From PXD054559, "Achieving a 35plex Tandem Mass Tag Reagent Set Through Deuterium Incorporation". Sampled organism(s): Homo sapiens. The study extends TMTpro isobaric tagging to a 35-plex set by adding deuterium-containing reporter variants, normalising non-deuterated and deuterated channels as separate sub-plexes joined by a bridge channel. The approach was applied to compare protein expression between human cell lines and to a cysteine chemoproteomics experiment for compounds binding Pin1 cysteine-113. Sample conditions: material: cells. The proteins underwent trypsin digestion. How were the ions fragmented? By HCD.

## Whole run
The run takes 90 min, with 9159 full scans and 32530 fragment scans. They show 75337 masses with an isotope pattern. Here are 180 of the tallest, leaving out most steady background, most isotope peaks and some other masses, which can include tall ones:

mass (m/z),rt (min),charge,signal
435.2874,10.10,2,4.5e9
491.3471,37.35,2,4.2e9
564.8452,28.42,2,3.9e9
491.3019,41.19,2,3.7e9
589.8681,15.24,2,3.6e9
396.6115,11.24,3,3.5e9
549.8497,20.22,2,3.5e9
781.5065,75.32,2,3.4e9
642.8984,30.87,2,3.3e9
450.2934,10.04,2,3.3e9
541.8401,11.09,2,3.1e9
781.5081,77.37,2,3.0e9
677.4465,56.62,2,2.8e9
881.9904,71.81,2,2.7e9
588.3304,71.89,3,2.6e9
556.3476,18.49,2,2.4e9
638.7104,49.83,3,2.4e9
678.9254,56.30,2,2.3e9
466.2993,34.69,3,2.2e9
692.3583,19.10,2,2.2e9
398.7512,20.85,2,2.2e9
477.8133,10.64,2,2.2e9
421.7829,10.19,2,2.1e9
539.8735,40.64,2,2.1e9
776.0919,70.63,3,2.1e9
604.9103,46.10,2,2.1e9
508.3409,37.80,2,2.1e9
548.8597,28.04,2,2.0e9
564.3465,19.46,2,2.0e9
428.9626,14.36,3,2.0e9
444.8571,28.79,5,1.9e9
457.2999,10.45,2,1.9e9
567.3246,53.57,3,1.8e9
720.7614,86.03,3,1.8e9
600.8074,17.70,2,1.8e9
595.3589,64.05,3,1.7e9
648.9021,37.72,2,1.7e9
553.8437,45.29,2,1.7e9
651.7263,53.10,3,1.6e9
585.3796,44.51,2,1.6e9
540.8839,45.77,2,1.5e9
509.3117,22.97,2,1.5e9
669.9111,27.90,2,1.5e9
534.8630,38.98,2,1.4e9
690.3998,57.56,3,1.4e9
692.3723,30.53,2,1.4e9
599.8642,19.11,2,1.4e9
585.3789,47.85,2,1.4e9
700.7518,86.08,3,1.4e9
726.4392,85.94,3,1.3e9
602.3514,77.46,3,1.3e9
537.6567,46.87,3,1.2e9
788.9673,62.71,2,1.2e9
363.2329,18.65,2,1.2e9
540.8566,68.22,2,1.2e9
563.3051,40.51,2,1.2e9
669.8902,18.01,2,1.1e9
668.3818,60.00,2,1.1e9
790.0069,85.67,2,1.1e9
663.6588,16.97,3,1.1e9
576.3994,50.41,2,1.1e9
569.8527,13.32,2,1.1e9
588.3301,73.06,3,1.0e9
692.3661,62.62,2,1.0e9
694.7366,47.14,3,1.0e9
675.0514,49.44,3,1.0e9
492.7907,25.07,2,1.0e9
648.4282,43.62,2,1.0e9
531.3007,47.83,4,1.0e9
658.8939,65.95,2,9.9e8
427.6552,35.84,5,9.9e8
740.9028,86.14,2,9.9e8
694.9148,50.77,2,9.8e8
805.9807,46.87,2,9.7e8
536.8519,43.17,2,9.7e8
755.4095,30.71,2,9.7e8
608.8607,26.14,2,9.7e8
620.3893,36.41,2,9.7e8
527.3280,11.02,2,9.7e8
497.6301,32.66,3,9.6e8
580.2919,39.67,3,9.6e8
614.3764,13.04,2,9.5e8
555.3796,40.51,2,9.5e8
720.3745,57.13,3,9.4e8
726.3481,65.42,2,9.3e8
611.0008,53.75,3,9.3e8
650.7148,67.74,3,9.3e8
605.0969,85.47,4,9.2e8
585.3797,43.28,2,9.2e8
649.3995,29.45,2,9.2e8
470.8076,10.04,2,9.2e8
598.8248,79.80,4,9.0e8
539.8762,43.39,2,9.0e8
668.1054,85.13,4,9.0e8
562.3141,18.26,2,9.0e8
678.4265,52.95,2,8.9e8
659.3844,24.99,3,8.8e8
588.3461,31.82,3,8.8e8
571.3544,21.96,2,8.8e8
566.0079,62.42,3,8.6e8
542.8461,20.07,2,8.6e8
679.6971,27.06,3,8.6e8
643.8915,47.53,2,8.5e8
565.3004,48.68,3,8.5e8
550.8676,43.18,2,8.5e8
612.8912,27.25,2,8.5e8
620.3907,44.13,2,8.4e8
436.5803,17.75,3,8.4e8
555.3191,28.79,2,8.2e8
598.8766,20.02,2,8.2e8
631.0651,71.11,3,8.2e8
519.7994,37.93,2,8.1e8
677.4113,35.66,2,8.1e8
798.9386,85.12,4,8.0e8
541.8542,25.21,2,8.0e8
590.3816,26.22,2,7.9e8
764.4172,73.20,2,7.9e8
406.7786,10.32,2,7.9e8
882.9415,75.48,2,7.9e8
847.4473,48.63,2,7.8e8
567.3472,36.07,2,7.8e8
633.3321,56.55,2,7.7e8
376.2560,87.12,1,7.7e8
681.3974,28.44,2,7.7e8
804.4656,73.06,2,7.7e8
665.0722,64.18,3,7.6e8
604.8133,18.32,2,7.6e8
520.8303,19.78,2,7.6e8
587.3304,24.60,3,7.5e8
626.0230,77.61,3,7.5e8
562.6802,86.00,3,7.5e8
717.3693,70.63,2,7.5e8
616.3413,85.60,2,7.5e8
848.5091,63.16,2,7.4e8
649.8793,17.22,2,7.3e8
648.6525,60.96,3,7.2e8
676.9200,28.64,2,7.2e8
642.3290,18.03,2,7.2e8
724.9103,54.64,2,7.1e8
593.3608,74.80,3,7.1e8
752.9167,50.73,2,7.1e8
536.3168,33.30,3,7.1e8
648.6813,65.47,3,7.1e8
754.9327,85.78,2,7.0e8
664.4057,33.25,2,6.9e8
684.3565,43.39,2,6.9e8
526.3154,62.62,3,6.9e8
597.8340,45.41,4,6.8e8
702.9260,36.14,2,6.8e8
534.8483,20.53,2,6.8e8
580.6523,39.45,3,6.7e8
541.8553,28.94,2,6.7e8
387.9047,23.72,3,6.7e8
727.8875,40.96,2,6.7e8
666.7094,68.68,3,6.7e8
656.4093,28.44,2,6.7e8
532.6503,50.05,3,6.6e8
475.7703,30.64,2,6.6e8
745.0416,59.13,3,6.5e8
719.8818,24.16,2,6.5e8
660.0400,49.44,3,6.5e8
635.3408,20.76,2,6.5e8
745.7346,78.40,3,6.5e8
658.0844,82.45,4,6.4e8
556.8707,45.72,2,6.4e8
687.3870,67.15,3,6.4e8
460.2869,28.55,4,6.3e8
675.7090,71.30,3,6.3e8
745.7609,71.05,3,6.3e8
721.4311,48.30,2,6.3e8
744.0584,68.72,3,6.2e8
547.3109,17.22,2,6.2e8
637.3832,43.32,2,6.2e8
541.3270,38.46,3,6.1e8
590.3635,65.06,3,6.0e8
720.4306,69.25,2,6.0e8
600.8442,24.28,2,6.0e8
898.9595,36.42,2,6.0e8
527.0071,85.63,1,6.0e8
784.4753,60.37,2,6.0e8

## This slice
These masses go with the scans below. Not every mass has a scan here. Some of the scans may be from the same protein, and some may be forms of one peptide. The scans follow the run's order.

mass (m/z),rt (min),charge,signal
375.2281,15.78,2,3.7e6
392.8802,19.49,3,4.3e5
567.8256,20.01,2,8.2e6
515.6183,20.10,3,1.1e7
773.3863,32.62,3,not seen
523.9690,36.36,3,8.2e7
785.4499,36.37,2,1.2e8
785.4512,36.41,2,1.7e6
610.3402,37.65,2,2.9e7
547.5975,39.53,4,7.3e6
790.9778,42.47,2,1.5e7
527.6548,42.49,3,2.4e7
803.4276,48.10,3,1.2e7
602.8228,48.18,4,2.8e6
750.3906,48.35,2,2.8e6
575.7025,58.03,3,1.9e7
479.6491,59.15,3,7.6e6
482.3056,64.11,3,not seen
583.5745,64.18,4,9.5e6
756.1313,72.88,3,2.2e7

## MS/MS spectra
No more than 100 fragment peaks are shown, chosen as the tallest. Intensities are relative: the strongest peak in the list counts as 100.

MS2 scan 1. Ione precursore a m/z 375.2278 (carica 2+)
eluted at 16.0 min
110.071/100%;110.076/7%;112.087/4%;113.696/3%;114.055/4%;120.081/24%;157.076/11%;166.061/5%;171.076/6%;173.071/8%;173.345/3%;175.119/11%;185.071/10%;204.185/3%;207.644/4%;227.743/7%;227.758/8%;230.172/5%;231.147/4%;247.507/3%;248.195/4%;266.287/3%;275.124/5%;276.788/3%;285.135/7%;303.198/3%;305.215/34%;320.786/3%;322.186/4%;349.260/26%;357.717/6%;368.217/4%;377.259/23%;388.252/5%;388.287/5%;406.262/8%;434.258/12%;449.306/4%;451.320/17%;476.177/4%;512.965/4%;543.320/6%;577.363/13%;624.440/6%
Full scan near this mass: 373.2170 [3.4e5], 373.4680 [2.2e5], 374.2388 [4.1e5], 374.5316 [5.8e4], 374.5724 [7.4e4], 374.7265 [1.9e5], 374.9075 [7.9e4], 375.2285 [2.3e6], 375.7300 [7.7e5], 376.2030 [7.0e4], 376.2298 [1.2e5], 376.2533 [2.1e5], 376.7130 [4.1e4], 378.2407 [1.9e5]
Ions assigned: none made
Leading candidate: no peptide assigned

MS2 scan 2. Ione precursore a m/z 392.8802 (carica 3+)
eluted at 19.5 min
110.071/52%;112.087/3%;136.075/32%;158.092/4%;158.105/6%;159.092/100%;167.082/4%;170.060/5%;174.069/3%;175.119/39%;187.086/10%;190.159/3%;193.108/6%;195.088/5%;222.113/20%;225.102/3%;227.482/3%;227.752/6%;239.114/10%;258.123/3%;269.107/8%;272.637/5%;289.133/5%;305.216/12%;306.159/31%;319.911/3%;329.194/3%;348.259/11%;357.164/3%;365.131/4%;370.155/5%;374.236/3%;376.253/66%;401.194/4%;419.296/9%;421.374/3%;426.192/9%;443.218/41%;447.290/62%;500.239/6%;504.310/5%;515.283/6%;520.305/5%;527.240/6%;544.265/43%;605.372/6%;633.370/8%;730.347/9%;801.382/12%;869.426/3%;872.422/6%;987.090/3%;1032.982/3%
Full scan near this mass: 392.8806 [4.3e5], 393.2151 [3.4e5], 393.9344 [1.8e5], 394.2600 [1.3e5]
Ions assigned: 175.119 y1 +R | 306.159 y2 +M | 443.218 y3 +H | 222.113 y3++ | 544.265 y4 +T | 272.637 y4++ | 730.347 y5 +W | 801.382 y6 +A | 401.194 y6++ | 376.253 b1 +(+304.21)-A | 447.290 b2 +A | 633.370 b3 +W | 158.092 y1-NH3 | 289.133 y2-NH3 | 426.192 y3-NH3 | 527.240 y4-NH3 | 357.164 y5-NH3++ | 348.259 a1 | 419.296 a2 | 605.372 a3 | 239.114 internal TH | 258.123 internal AW | 269.107 internal HM | 370.155 internal THM | 110.071 imm H | 112.087 imm R-NH3 | 159.092 imm W | 305.216 whole tag
Leading candidate: (+304.21)-AAWTHMR
Posterior probability: 0.99

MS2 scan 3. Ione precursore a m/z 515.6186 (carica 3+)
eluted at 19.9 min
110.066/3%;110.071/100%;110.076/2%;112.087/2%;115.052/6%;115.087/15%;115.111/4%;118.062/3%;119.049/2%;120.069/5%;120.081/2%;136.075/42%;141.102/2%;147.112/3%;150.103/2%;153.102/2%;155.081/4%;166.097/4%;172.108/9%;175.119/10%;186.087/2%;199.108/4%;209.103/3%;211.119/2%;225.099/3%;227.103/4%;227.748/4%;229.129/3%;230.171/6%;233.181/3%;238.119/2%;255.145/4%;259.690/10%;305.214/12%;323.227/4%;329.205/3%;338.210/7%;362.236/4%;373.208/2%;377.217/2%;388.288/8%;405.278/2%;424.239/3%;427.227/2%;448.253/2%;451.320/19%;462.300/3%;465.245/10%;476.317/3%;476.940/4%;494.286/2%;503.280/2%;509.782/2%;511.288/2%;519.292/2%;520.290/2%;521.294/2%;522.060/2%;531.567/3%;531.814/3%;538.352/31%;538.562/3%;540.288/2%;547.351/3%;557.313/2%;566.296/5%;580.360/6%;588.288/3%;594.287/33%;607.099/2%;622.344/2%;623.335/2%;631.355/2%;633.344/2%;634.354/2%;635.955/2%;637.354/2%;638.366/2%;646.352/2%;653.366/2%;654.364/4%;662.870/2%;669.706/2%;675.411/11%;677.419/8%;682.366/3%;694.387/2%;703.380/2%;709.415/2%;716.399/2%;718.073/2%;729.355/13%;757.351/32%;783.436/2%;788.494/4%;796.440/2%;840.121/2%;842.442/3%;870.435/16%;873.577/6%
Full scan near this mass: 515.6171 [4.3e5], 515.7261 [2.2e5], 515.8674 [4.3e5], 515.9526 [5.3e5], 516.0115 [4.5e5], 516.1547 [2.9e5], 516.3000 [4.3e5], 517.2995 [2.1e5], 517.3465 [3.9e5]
Ions assigned: 451.320 y1 +K(+304.21) | 538.352 y2 +S | 675.411 y3 +H | 338.210 y3++ | 788.494 y4 +L | 465.245 b1 +(+304.21)-C(+57.02) | 594.287 b2 +E | 757.351 b3 +Y | 870.435 b4 +L | 329.205 y3-H2O++ | 566.296 a2 | 729.355 a3 | 842.442 a4 | 225.099 internal HS | 110.071 imm H | 136.075 imm Y | 305.214 whole tag
Leading candidate: (+304.21)-C(+57.02)EYLHSK(+304.21)
Posterior probability: 0.85

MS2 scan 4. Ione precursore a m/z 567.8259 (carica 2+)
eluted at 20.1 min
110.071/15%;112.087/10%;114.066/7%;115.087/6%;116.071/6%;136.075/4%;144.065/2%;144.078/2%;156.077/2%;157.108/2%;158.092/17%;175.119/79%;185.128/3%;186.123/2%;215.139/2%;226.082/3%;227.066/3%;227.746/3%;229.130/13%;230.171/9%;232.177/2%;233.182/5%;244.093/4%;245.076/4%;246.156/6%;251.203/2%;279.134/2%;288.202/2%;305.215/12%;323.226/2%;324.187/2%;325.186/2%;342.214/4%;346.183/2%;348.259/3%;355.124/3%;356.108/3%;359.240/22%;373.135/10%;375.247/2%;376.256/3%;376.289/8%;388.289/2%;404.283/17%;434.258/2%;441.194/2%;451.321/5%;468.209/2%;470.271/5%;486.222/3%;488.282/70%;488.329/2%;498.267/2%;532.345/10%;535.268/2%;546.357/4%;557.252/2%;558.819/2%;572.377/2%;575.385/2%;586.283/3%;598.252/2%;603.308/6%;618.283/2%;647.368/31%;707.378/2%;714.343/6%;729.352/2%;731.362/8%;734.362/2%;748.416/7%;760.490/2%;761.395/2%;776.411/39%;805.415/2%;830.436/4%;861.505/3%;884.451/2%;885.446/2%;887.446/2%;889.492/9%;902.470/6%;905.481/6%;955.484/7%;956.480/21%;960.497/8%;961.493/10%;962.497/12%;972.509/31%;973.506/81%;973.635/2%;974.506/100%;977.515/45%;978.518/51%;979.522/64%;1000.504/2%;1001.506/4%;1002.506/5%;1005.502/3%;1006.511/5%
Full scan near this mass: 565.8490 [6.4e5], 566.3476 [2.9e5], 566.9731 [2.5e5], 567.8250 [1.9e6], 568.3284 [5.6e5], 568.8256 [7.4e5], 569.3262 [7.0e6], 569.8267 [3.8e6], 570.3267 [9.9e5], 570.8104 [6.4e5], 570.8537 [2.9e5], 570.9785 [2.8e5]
Ions assigned: 175.119 y1 +R | 246.156 y2 +A | 359.240 y3 +L | 488.282 y4 +E | 603.308 y5 +D | 731.362 y6 +Q | 404.283 b1 +(+304.21)-V | 532.345 b2 +Q | 647.368 b3 +D | 776.411 b4 +E | 889.492 b5 +L | 157.108 y1-H2O | 158.092 y1-NH3 | 229.130 y2-NH3 | 342.214 y3-NH3 | 470.271 y4-H2O | 586.283 y5-NH3 | 714.343 y6-NH3 | 376.289 a1 | 748.416 a4 | 861.505 a5 | 558.819 prec-H2O++ | 355.124 internal QDE-H2O | 373.135 internal QDE | 486.222 internal QDEL | 112.087 imm R-NH3 | 305.215 whole tag
Leading candidate: (+304.21)-VQDELAR
Posterior probability: 0.99

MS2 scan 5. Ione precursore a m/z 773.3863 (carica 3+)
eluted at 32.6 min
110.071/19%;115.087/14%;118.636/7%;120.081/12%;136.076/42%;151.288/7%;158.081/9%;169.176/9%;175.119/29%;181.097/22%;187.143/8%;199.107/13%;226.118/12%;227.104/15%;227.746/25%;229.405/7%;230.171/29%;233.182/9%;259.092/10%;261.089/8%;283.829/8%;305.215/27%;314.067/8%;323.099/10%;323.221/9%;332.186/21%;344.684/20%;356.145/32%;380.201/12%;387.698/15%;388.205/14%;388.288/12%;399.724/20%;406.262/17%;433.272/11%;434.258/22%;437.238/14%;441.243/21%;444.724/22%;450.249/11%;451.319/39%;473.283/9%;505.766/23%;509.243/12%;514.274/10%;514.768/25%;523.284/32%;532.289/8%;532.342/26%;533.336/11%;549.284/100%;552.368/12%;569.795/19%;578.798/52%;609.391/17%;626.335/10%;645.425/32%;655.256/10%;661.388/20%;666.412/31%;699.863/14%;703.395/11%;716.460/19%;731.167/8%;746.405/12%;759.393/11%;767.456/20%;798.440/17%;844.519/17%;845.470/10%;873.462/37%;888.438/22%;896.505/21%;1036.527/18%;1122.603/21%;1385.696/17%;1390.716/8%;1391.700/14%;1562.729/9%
Ions assigned: 451.319 y1 +K(+304.21) | 552.368 y2 +T | 609.391 y3 +G | 666.412 y4 +G | 767.456 y5 +T | 896.505 y6 +E | 1122.603 y8 +PE | 434.258 b1 +(+304.21)-E | 549.284 b2 +D | 873.462 b5 +PQV | 1036.527 b6 +Y | 406.262 a1 | 845.470 a5 | 356.145 internal PEE | 136.076 imm Y | 305.215 whole tag
Leading candidate: (+304.21)-EDPQVYC(+57.02)PEETGGTK(+304.21)
Posterior probability: 0.99

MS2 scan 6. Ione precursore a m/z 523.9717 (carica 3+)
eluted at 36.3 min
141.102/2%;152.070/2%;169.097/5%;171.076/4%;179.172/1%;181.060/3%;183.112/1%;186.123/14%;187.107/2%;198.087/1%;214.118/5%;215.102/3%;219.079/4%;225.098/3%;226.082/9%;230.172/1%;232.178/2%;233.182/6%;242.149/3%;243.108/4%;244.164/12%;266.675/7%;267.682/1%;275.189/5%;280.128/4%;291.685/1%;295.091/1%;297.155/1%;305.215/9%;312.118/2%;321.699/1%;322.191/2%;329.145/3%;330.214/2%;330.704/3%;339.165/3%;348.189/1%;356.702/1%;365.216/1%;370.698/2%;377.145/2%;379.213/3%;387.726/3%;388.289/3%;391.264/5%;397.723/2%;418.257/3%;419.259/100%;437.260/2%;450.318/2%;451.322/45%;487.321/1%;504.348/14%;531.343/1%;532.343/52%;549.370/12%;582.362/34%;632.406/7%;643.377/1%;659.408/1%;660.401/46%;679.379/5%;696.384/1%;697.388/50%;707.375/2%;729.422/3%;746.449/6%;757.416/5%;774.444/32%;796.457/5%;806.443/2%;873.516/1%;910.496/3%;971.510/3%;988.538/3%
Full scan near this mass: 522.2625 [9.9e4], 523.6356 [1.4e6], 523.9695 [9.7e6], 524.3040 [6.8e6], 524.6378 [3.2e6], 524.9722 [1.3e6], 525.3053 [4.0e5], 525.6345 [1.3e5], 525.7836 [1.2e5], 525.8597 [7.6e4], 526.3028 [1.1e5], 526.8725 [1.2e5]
Ions assigned: 451.322 y1 +K(+304.21) | 582.362 y2 +M | 291.685 y2++ | 697.388 y3 +D | 796.457 y4 +V | 910.496 y5 +N | 419.259 b1 +(+304.21)-N | 532.343 b2 +L | 660.401 b3 +Q | 774.444 b4 +N | 873.516 b5 +V | 988.538 b6 +D | 679.379 y3-H2O | 643.377 b3-NH3 | 757.416 b4-NH3 | 971.510 b6-NH3 | 391.264 a1 | 504.348 a2 | 632.406 a3 | 746.449 a4 | 186.123 internal NV-CO | 187.107 internal VD-CO | 214.118 internal NV | 215.102 internal VD | 242.149 internal LQ | 243.108 internal QN | 329.145 internal NVD | 305.215 whole tag
Leading candidate: (+304.21)-NLQNVDMK(+304.21)
Posterior probability: 0.90

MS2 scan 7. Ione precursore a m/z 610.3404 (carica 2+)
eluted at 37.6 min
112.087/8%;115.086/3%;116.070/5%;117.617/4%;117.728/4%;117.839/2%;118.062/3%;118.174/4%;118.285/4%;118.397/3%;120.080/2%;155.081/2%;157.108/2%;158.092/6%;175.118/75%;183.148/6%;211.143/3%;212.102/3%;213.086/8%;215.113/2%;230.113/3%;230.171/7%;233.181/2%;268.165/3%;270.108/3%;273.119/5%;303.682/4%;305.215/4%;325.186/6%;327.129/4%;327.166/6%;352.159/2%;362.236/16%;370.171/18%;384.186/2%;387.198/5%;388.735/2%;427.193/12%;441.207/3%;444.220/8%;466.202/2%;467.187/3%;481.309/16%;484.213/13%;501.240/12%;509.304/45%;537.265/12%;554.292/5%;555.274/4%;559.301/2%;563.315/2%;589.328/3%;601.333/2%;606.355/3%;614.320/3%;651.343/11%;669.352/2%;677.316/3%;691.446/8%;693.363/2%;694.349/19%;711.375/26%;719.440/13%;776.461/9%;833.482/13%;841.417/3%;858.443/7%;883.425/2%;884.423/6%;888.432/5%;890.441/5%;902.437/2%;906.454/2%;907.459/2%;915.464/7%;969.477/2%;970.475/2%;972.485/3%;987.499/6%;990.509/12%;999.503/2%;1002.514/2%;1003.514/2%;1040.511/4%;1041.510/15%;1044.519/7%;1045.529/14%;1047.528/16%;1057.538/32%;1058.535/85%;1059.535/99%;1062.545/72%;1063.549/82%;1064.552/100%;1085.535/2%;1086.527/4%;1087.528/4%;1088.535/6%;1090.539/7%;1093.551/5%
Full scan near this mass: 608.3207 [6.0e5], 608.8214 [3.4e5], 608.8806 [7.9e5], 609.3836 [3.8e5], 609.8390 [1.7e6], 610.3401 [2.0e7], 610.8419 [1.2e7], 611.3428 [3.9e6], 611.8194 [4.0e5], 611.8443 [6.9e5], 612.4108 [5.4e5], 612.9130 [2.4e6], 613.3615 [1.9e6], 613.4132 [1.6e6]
Ions assigned: 175.118 y1 +R | 387.198 y3 +PD | 444.220 y4 +G | 501.240 y5 +G | 614.320 y6 +L | 711.375 y7 +P | 858.443 y8 +F | 362.236 b1 +(+304.21)-G | 509.304 b2 +F | 606.355 b3 +P | 719.440 b4 +L | 776.461 b5 +G | 833.482 b6 +G | 157.108 y1-H2O | 158.092 y1-NH3 | 273.119 y2-NH3 | 370.171 y3-NH3 | 427.193 y4-NH3 | 484.213 y5-NH3 | 693.363 y7-H2O | 694.349 y7-NH3 | 841.417 y8-NH3 | 481.309 a2 | 691.446 a4 | 601.333 prec-H2O++ | 212.102 internal GGP | 268.165 internal PLG | 270.108 internal GPD | 325.186 internal PLGG | 327.129 internal GGPD | 537.265 internal PLGGPD | 112.087 imm R-NH3 | 120.080 imm F | 305.215 whole tag
Leading candidate: (+304.21)-GFPLGGPDR
Posterior probability: 0.99

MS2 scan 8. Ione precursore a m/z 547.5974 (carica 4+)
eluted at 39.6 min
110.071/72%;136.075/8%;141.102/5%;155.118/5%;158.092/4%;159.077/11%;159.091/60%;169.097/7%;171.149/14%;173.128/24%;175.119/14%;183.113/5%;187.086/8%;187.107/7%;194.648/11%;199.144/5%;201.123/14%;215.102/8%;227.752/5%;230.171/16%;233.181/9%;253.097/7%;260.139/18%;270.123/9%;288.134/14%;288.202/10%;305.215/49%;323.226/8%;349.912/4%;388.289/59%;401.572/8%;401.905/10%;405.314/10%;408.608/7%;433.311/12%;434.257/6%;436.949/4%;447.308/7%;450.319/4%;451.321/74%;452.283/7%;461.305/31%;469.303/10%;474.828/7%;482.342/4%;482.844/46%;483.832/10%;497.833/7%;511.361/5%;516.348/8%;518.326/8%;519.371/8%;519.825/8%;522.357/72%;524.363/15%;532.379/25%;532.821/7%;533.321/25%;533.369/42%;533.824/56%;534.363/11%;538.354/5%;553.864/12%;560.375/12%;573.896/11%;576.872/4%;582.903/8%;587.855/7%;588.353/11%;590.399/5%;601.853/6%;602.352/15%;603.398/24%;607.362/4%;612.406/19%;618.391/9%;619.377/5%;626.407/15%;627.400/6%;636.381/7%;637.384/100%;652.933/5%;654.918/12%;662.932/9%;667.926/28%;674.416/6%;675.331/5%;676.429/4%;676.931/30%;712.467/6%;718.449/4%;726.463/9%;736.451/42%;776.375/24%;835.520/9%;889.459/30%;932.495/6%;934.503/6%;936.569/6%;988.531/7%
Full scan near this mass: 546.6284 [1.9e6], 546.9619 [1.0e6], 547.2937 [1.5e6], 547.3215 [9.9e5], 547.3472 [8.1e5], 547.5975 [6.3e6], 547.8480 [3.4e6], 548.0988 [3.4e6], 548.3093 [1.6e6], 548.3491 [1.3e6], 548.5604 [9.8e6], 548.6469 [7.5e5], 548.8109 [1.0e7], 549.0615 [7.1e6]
Ions assigned: 451.321 y1 +K(+304.21) | 522.357 y2 +A | 637.384 y3 +D | 736.451 y4 +V | 835.520 y5 +V | 936.569 y6 +T | 532.379 b2 +VK(+304.21) | 482.844 b3++ +K(+304.21) | 533.369 b4++ +T | 626.407 b5++ +W | 676.931 b6++ +T | 726.463 b7++ +V | 433.311 y1-H2O | 619.377 y3-H2O | 718.449 y4-H2O | 524.363 b4-H2O++ | 667.926 b6-H2O++ | 159.091 imm W | 305.215 whole tag
Leading candidate: VK(+304.21)K(+304.21)TWTVVDAK(+304.21)
Posterior probability: 0.98

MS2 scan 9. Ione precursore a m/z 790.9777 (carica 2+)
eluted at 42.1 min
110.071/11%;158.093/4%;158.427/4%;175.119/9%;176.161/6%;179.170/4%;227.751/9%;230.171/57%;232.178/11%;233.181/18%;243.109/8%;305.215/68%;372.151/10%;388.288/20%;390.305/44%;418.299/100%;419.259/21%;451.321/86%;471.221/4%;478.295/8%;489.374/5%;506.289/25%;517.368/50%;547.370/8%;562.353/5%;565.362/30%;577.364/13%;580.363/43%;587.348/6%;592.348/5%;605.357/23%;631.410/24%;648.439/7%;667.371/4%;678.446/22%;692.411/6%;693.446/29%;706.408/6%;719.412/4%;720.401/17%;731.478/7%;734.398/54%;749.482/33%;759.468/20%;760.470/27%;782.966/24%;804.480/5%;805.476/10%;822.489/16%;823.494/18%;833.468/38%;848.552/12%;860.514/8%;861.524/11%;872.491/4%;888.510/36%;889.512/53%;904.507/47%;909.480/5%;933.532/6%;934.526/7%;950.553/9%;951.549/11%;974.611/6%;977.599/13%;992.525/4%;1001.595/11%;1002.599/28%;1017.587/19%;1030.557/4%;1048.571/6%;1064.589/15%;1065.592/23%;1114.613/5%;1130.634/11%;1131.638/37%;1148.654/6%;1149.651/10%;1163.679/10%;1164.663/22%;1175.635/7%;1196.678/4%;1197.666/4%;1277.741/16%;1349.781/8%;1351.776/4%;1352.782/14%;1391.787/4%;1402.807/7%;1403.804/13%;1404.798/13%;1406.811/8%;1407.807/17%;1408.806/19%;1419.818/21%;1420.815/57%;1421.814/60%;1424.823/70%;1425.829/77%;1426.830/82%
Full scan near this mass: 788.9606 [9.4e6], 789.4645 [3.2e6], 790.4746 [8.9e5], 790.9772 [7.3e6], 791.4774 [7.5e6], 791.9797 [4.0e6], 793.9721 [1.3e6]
Ions assigned: 451.321 y1 +K(+304.21) | 580.363 y2 +E | 693.446 y3 +I | 822.489 y4 +E | 950.553 y5 +Q | 1064.589 y6 +N | 418.299 b1 +(+304.21)-L | 517.368 b2 +V | 631.410 b3 +N | 759.468 b4 +Q | 888.510 b5 +E | 1001.595 b6 +I | 1130.634 b7 +E | 562.353 y2-H2O | 804.480 y4-H2O | 390.305 a1 | 489.374 a2 | 731.478 a4 | 860.514 a5 | 372.151 internal NQE | 471.221 internal VNQE | 305.215 whole tag
Leading candidate: (+304.21)-LVNQEIEK(+304.21)
Posterior probability: 0.99

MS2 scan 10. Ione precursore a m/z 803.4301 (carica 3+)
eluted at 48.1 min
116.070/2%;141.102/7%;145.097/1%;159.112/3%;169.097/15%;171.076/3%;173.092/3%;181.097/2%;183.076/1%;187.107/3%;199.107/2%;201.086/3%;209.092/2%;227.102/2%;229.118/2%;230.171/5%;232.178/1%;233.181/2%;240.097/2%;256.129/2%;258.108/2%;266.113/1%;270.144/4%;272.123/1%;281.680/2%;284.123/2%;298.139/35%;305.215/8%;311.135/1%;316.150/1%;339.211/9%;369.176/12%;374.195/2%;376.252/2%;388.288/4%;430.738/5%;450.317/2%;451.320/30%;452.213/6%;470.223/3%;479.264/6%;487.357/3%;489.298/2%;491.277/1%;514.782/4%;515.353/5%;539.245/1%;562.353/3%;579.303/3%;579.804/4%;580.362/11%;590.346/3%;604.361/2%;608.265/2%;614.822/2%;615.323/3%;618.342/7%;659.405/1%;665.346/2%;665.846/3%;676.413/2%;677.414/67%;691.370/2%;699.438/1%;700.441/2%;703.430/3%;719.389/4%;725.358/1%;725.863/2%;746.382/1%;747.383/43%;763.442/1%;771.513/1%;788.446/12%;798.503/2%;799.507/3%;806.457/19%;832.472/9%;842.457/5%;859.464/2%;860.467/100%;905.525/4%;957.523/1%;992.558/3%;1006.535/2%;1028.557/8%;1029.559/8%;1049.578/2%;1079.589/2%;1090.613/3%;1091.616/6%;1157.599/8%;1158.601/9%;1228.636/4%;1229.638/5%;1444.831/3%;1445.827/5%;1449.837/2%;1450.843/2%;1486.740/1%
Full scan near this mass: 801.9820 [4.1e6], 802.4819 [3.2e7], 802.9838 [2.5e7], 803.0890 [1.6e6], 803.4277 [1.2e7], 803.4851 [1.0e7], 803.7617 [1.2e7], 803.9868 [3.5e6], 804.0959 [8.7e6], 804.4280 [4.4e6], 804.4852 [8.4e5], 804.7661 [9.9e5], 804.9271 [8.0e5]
Ions assigned: 451.320 y1 +K(+304.21) | 580.362 y2 +E | 677.414 y3 +P | 339.211 y3++ | 806.457 y4 +E | 905.525 y5 +V | 992.558 y6 +S | 1079.589 y7 +S | 489.298 b2 +(+304.21)-PS | 618.342 b3 +E | 747.383 b4 +E | 860.467 b5 +L | 957.523 b6 +P | 1028.557 b7 +A | 1157.599 b8 +E | 1228.636 b9 +A | 562.353 y2-H2O | 281.680 y2-H2O++ | 659.405 y3-H2O | 788.446 y4-H2O | 842.457 b5-H2O | 590.346 a3 | 719.389 a4 | 832.472 a5 | 141.102 internal PA-CO | 145.097 internal AT-CO | 159.112 internal SV-CO | 169.097 internal PA | 173.092 internal AT | 183.076 internal AE-H2O | 187.107 internal SV | 199.107 internal EP-CO | 201.086 internal AE | 209.092 internal EP-H2O | 227.102 internal EP | 229.118 internal VE | 272.123 internal AEA | 298.139 internal PAE | 316.150 internal SVE | 369.176 internal PAEA | 470.223 internal PAEAT | 305.215 whole tag | 1029.559 b7 13C | 1158.601 b8 13C | 1229.638 b9 13C
Leading candidate: (+304.21)-PSEELPAEATSSVEPEK(+304.21)
Posterior probability: 0.99

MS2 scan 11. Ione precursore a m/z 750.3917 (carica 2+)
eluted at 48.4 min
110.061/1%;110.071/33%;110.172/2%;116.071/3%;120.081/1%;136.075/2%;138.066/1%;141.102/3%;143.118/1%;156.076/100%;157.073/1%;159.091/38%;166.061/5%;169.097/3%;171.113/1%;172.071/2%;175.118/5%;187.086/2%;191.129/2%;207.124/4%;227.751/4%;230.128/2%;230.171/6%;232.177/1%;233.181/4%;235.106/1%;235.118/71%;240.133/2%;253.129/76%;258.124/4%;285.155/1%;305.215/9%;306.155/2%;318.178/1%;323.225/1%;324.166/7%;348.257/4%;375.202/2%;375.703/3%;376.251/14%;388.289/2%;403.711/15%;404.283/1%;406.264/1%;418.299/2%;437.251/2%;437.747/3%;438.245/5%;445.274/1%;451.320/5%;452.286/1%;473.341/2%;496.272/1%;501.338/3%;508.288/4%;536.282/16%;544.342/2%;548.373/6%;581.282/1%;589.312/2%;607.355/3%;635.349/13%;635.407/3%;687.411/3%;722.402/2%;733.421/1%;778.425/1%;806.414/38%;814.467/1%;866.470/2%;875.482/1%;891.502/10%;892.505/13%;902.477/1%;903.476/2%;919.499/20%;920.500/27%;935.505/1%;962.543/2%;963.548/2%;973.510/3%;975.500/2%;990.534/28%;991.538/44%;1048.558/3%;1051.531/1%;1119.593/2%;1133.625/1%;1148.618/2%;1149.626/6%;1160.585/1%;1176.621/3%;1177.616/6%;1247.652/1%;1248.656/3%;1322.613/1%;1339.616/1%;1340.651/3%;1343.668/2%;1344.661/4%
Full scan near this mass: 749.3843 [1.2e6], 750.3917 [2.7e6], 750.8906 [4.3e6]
Ions assigned: 156.076 y1 +H | 253.129 y2 +P | 324.166 y3 +A | 581.282 y5 +AW | 376.251 b1 +(+304.21)-A | 536.282 b2 +C(+57.02) | 635.349 b3 +V | 806.414 b5 +NG | 919.499 b6 +I | 990.534 b7 +A | 1176.621 b8 +W | 1247.652 b9 +A | 138.066 y1-H2O | 235.118 y2-H2O | 306.155 y3-H2O | 902.477 b6-NH3 | 973.510 b7-NH3 | 348.257 a1 | 508.288 a2 | 607.355 a3 | 778.425 a5 | 891.502 a6 | 962.543 a7 | 1148.618 a8 | 141.102 internal AP-CO | 143.118 internal GI-CO | 169.097 internal AP | 171.113 internal GI | 172.071 internal NG | 230.128 internal AW-CO | 258.124 internal AW | 285.155 internal NGI | 110.071 imm H | 159.091 imm W | 305.215 whole tag | 963.548 a7 13C
Leading candidate: (+304.21)-AC(+57.02)VNGIAWAPH
Posterior probability: 0.99

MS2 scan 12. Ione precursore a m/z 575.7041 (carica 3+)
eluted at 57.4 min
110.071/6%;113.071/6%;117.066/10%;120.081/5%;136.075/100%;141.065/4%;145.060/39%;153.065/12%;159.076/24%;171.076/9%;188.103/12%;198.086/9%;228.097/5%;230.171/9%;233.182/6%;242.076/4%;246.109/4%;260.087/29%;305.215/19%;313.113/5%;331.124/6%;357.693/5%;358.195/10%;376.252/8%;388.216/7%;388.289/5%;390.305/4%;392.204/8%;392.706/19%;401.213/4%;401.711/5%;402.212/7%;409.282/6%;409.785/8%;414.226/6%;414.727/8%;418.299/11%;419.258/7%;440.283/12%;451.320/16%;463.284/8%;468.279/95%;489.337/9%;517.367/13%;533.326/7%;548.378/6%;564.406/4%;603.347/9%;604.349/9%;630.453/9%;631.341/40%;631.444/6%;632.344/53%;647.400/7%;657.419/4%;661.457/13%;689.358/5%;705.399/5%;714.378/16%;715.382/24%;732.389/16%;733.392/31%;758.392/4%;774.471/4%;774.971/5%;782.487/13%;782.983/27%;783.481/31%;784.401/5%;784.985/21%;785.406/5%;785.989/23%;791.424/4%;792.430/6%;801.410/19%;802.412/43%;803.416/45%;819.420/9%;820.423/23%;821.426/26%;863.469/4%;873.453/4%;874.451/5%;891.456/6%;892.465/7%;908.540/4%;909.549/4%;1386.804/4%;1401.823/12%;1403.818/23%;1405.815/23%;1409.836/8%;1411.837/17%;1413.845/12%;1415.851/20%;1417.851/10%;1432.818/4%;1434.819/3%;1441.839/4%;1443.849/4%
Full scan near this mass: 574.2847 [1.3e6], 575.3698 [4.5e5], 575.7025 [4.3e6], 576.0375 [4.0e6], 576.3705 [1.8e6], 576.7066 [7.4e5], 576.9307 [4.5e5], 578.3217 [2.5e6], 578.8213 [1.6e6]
Ions assigned: 451.320 y1 +K(+304.21) | 564.406 y2 +L | 661.457 y3 +P | 409.282 y4++ +R | 418.299 b1 +(+304.21)-L | 517.367 b2 +V | 630.453 b3 +L | 908.540 b5 +YD | 390.305 a1 | 136.075 imm Y | 305.215 whole tag | 909.549 b5 13C
Leading candidate: (+304.21)-LVLYDRPLK(+304.21)
Posterior probability: 0.85

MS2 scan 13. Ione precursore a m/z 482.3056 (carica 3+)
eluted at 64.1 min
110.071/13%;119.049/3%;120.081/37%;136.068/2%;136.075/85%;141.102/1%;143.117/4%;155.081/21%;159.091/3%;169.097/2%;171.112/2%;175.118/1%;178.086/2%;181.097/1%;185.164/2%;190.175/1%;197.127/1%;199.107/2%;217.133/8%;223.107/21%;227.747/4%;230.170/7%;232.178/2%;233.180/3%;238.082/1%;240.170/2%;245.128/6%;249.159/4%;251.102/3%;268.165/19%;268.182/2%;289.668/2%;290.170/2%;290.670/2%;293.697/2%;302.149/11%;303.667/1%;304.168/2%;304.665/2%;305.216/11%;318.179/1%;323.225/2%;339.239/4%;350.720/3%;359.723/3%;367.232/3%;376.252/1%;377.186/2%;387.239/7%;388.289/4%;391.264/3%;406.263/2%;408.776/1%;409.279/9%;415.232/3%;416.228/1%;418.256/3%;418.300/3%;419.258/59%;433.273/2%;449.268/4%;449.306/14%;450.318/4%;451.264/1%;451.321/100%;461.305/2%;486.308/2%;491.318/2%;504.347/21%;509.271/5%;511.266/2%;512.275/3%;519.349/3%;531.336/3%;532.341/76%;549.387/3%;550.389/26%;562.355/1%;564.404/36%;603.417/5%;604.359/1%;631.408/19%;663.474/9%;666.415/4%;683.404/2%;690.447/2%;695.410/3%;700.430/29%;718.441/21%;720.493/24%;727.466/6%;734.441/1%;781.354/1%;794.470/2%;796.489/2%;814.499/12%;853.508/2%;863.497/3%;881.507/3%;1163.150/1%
Ions assigned: 451.321 y1 +K(+304.21) | 564.404 y2 +L | 727.466 y3 +Y | 814.499 y4 +S | 419.258 b1 +(+304.21)-N | 532.341 b2 +L | 631.408 b3 +V | 718.441 b4 +S | 881.507 b5 +Y | 796.489 y4-H2O | 700.430 b4-H2O | 863.497 b5-H2O | 391.264 a1 | 504.347 a2 | 603.417 a3 | 690.447 a4 | 853.508 a5 | 223.107 internal SY-CO | 251.102 internal SY | 136.075 imm Y | 305.216 whole tag
Leading candidate: (+304.21)-NLVSYLK(+304.21)
Posterior probability: 0.99

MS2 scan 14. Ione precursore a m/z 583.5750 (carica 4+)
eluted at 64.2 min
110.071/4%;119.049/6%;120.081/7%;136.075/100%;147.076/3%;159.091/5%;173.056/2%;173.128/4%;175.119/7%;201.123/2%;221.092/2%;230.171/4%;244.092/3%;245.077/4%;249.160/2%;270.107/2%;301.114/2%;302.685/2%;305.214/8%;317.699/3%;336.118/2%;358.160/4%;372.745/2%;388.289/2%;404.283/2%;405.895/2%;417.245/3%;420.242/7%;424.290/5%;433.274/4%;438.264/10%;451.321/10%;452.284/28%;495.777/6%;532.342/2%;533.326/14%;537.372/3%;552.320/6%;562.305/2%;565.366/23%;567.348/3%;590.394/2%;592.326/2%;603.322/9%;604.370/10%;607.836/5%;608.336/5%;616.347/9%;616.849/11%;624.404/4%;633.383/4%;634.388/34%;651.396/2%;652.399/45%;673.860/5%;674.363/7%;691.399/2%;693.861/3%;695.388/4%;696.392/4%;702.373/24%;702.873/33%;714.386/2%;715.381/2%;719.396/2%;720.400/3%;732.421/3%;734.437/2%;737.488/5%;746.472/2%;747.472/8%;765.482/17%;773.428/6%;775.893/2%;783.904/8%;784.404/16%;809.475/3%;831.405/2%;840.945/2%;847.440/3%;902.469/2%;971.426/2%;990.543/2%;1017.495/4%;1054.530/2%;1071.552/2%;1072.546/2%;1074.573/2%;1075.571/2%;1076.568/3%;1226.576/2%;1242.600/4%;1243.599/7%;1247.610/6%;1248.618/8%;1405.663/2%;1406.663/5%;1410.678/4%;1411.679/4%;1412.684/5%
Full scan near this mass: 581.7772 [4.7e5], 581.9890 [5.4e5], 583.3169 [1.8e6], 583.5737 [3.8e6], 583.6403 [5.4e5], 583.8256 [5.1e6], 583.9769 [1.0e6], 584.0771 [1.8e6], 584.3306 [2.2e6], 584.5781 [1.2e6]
Ions assigned: 451.321 y1 +K(+304.21) | 372.745 y3++ +HR | 438.264 y4++ +M | 990.543 y5 +D | 495.777 y5++ | 552.320 y6++ +I | 616.347 y7++ +Q | 673.860 y8++ +D | 702.373 y9++ +G | 783.904 y10++ +Y | 452.284 b1 +(+304.21)-F | 565.366 b2 +L | 652.399 b3 +S | 765.482 b4 +L | 590.394 y2-NH3 | 607.836 y7-NH3++ | 693.861 y9-NH3++ | 634.388 b3-H2O | 747.472 b4-H2O | 424.290 a1 | 537.372 a2 | 624.404 a3 | 737.488 a4 | 173.056 internal GD | 173.128 internal LS-CO | 201.123 internal LS | 221.092 internal YG | 244.092 internal DQ | 301.114 internal GDQ | 336.118 internal YGD | 110.071 imm H | 120.081 imm F | 136.075 imm Y | 305.214 whole tag | 608.336 y7-NH3++ 13C | 616.849 y7++ 13C | 674.363 y8++ 13C | 702.873 y9++ 13C
Leading candidate: (+304.21)-FLSLYGDQIDMHRK(+304.21)
Posterior probability: 0.99

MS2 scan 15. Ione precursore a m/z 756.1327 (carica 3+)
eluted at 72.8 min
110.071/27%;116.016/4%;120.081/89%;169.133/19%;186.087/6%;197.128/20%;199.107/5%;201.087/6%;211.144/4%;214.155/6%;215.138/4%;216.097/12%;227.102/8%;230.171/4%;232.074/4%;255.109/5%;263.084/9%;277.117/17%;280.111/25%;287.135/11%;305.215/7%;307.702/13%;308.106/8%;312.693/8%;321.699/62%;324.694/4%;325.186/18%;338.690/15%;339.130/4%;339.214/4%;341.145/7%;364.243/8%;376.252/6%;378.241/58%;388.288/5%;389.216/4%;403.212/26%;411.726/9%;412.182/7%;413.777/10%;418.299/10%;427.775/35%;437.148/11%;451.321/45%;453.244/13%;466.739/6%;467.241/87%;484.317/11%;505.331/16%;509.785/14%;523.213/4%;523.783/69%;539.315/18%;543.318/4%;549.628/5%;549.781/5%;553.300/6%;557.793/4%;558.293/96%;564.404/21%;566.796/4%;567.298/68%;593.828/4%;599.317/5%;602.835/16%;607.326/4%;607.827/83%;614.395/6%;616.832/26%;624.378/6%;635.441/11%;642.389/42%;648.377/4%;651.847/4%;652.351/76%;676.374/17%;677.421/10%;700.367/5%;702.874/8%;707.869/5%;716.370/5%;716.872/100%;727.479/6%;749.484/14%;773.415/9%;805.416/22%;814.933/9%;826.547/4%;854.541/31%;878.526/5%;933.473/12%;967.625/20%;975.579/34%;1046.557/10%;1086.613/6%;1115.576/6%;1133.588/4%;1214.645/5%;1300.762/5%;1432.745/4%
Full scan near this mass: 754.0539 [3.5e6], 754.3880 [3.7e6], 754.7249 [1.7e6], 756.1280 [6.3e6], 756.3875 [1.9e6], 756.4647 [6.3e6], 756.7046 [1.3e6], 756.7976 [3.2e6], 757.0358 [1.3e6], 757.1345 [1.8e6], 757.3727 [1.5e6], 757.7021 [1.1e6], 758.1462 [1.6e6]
Ions assigned: 451.321 y1 +K(+304.21) | 564.404 y2 +L | 635.441 y3 +A | 749.484 y4 +N | 878.526 y5 +E | 975.579 y6 +P | 418.299 b1 +(+304.21)-I | 505.331 b2 +S | 642.389 b3 +H | 321.699 b3++ | 378.241 b4++ +L | 854.541 b5 +V | 427.775 b5++ | 967.625 b6 +L | 484.317 b6++ | 1086.613 y7-NH3 | 543.318 y7-H2O++ | 624.378 b3-H2O | 312.693 b3-H2O++ | 614.395 a3 | 826.547 a5 | 325.186 internal PVQ | 341.145 internal PEN | 412.182 internal PENA | 110.071 imm H | 305.215 whole tag
Leading candidate: (+304.21)-ISHLVLPVQPENALK(+304.21)
Posterior probability: 0.99

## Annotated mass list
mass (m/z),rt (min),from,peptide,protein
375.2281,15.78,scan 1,unknown,-
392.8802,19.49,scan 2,(+304.21)-AAWTHMR,RBM15
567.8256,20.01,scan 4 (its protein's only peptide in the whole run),(+304.21)-VQDELAR,TRIM32 (rests on one peptide)
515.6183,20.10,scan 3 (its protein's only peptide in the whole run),(+304.21)-C(+57.02)EYLHSK(+304.21),ELL (rests on one peptide)
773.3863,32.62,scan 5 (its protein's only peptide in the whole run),(+304.21)-EDPQVYC(+57.02)PEETGGTK(+304.21),GBA2 (rests on one peptide)
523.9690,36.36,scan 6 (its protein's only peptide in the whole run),(+304.21)-NLQNVDMK(+304.21),CD44 (rests on one peptide)
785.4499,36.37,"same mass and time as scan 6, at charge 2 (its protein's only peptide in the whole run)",(+304.21)-NLQNVDMK(+304.21),CD44 (rests on one peptide)
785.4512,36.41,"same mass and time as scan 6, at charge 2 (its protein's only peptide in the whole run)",(+304.21)-NLQNVDMK(+304.21),CD44 (rests on one peptide)
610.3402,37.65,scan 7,(+304.21)-GFPLGGPDR,RBM15 (or a close relative)
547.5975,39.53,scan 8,VK(+304.21)K(+304.21)TWTVVDAK(+304.21),XRCC5
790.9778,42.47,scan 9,(+304.21)-LVNQEIEK(+304.21),KHDRBS3
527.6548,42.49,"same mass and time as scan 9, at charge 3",(+304.21)-LVNQEIEK(+304.21),KHDRBS3
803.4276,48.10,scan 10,(+304.21)-PSEELPAEATSSVEPEK(+304.21),SCAF4
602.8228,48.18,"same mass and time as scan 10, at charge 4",(+304.21)-PSEELPAEATSSVEPEK(+304.21),SCAF4
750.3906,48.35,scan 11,(+304.21)-AC(+57.02)VNGIAWAPH,DCAF7
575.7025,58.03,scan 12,(+304.21)-LVLYDRPLK(+304.21),RBM15
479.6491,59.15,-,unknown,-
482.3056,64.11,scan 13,(+304.21)-NLVSYLK(+304.21),RBM15 (or a close relative)
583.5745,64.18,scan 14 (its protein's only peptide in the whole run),(+304.21)-FLSLYGDQIDMHRK(+304.21),ISOC1 (rests on one peptide)
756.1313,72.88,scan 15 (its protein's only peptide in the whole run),(+304.21)-ISHLVLPVQPENALK(+304.21),TOR1AIP1 (rests on one peptide)

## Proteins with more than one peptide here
- Scans 2, 7, 12 and 13: 4 peptides of RNA-binding protein 15 (RBM15, Q96T37). These scans cover residues 238-246, 505-520 and 890-896 of its 977 residues. 2 of the peptides could also come from a close relative.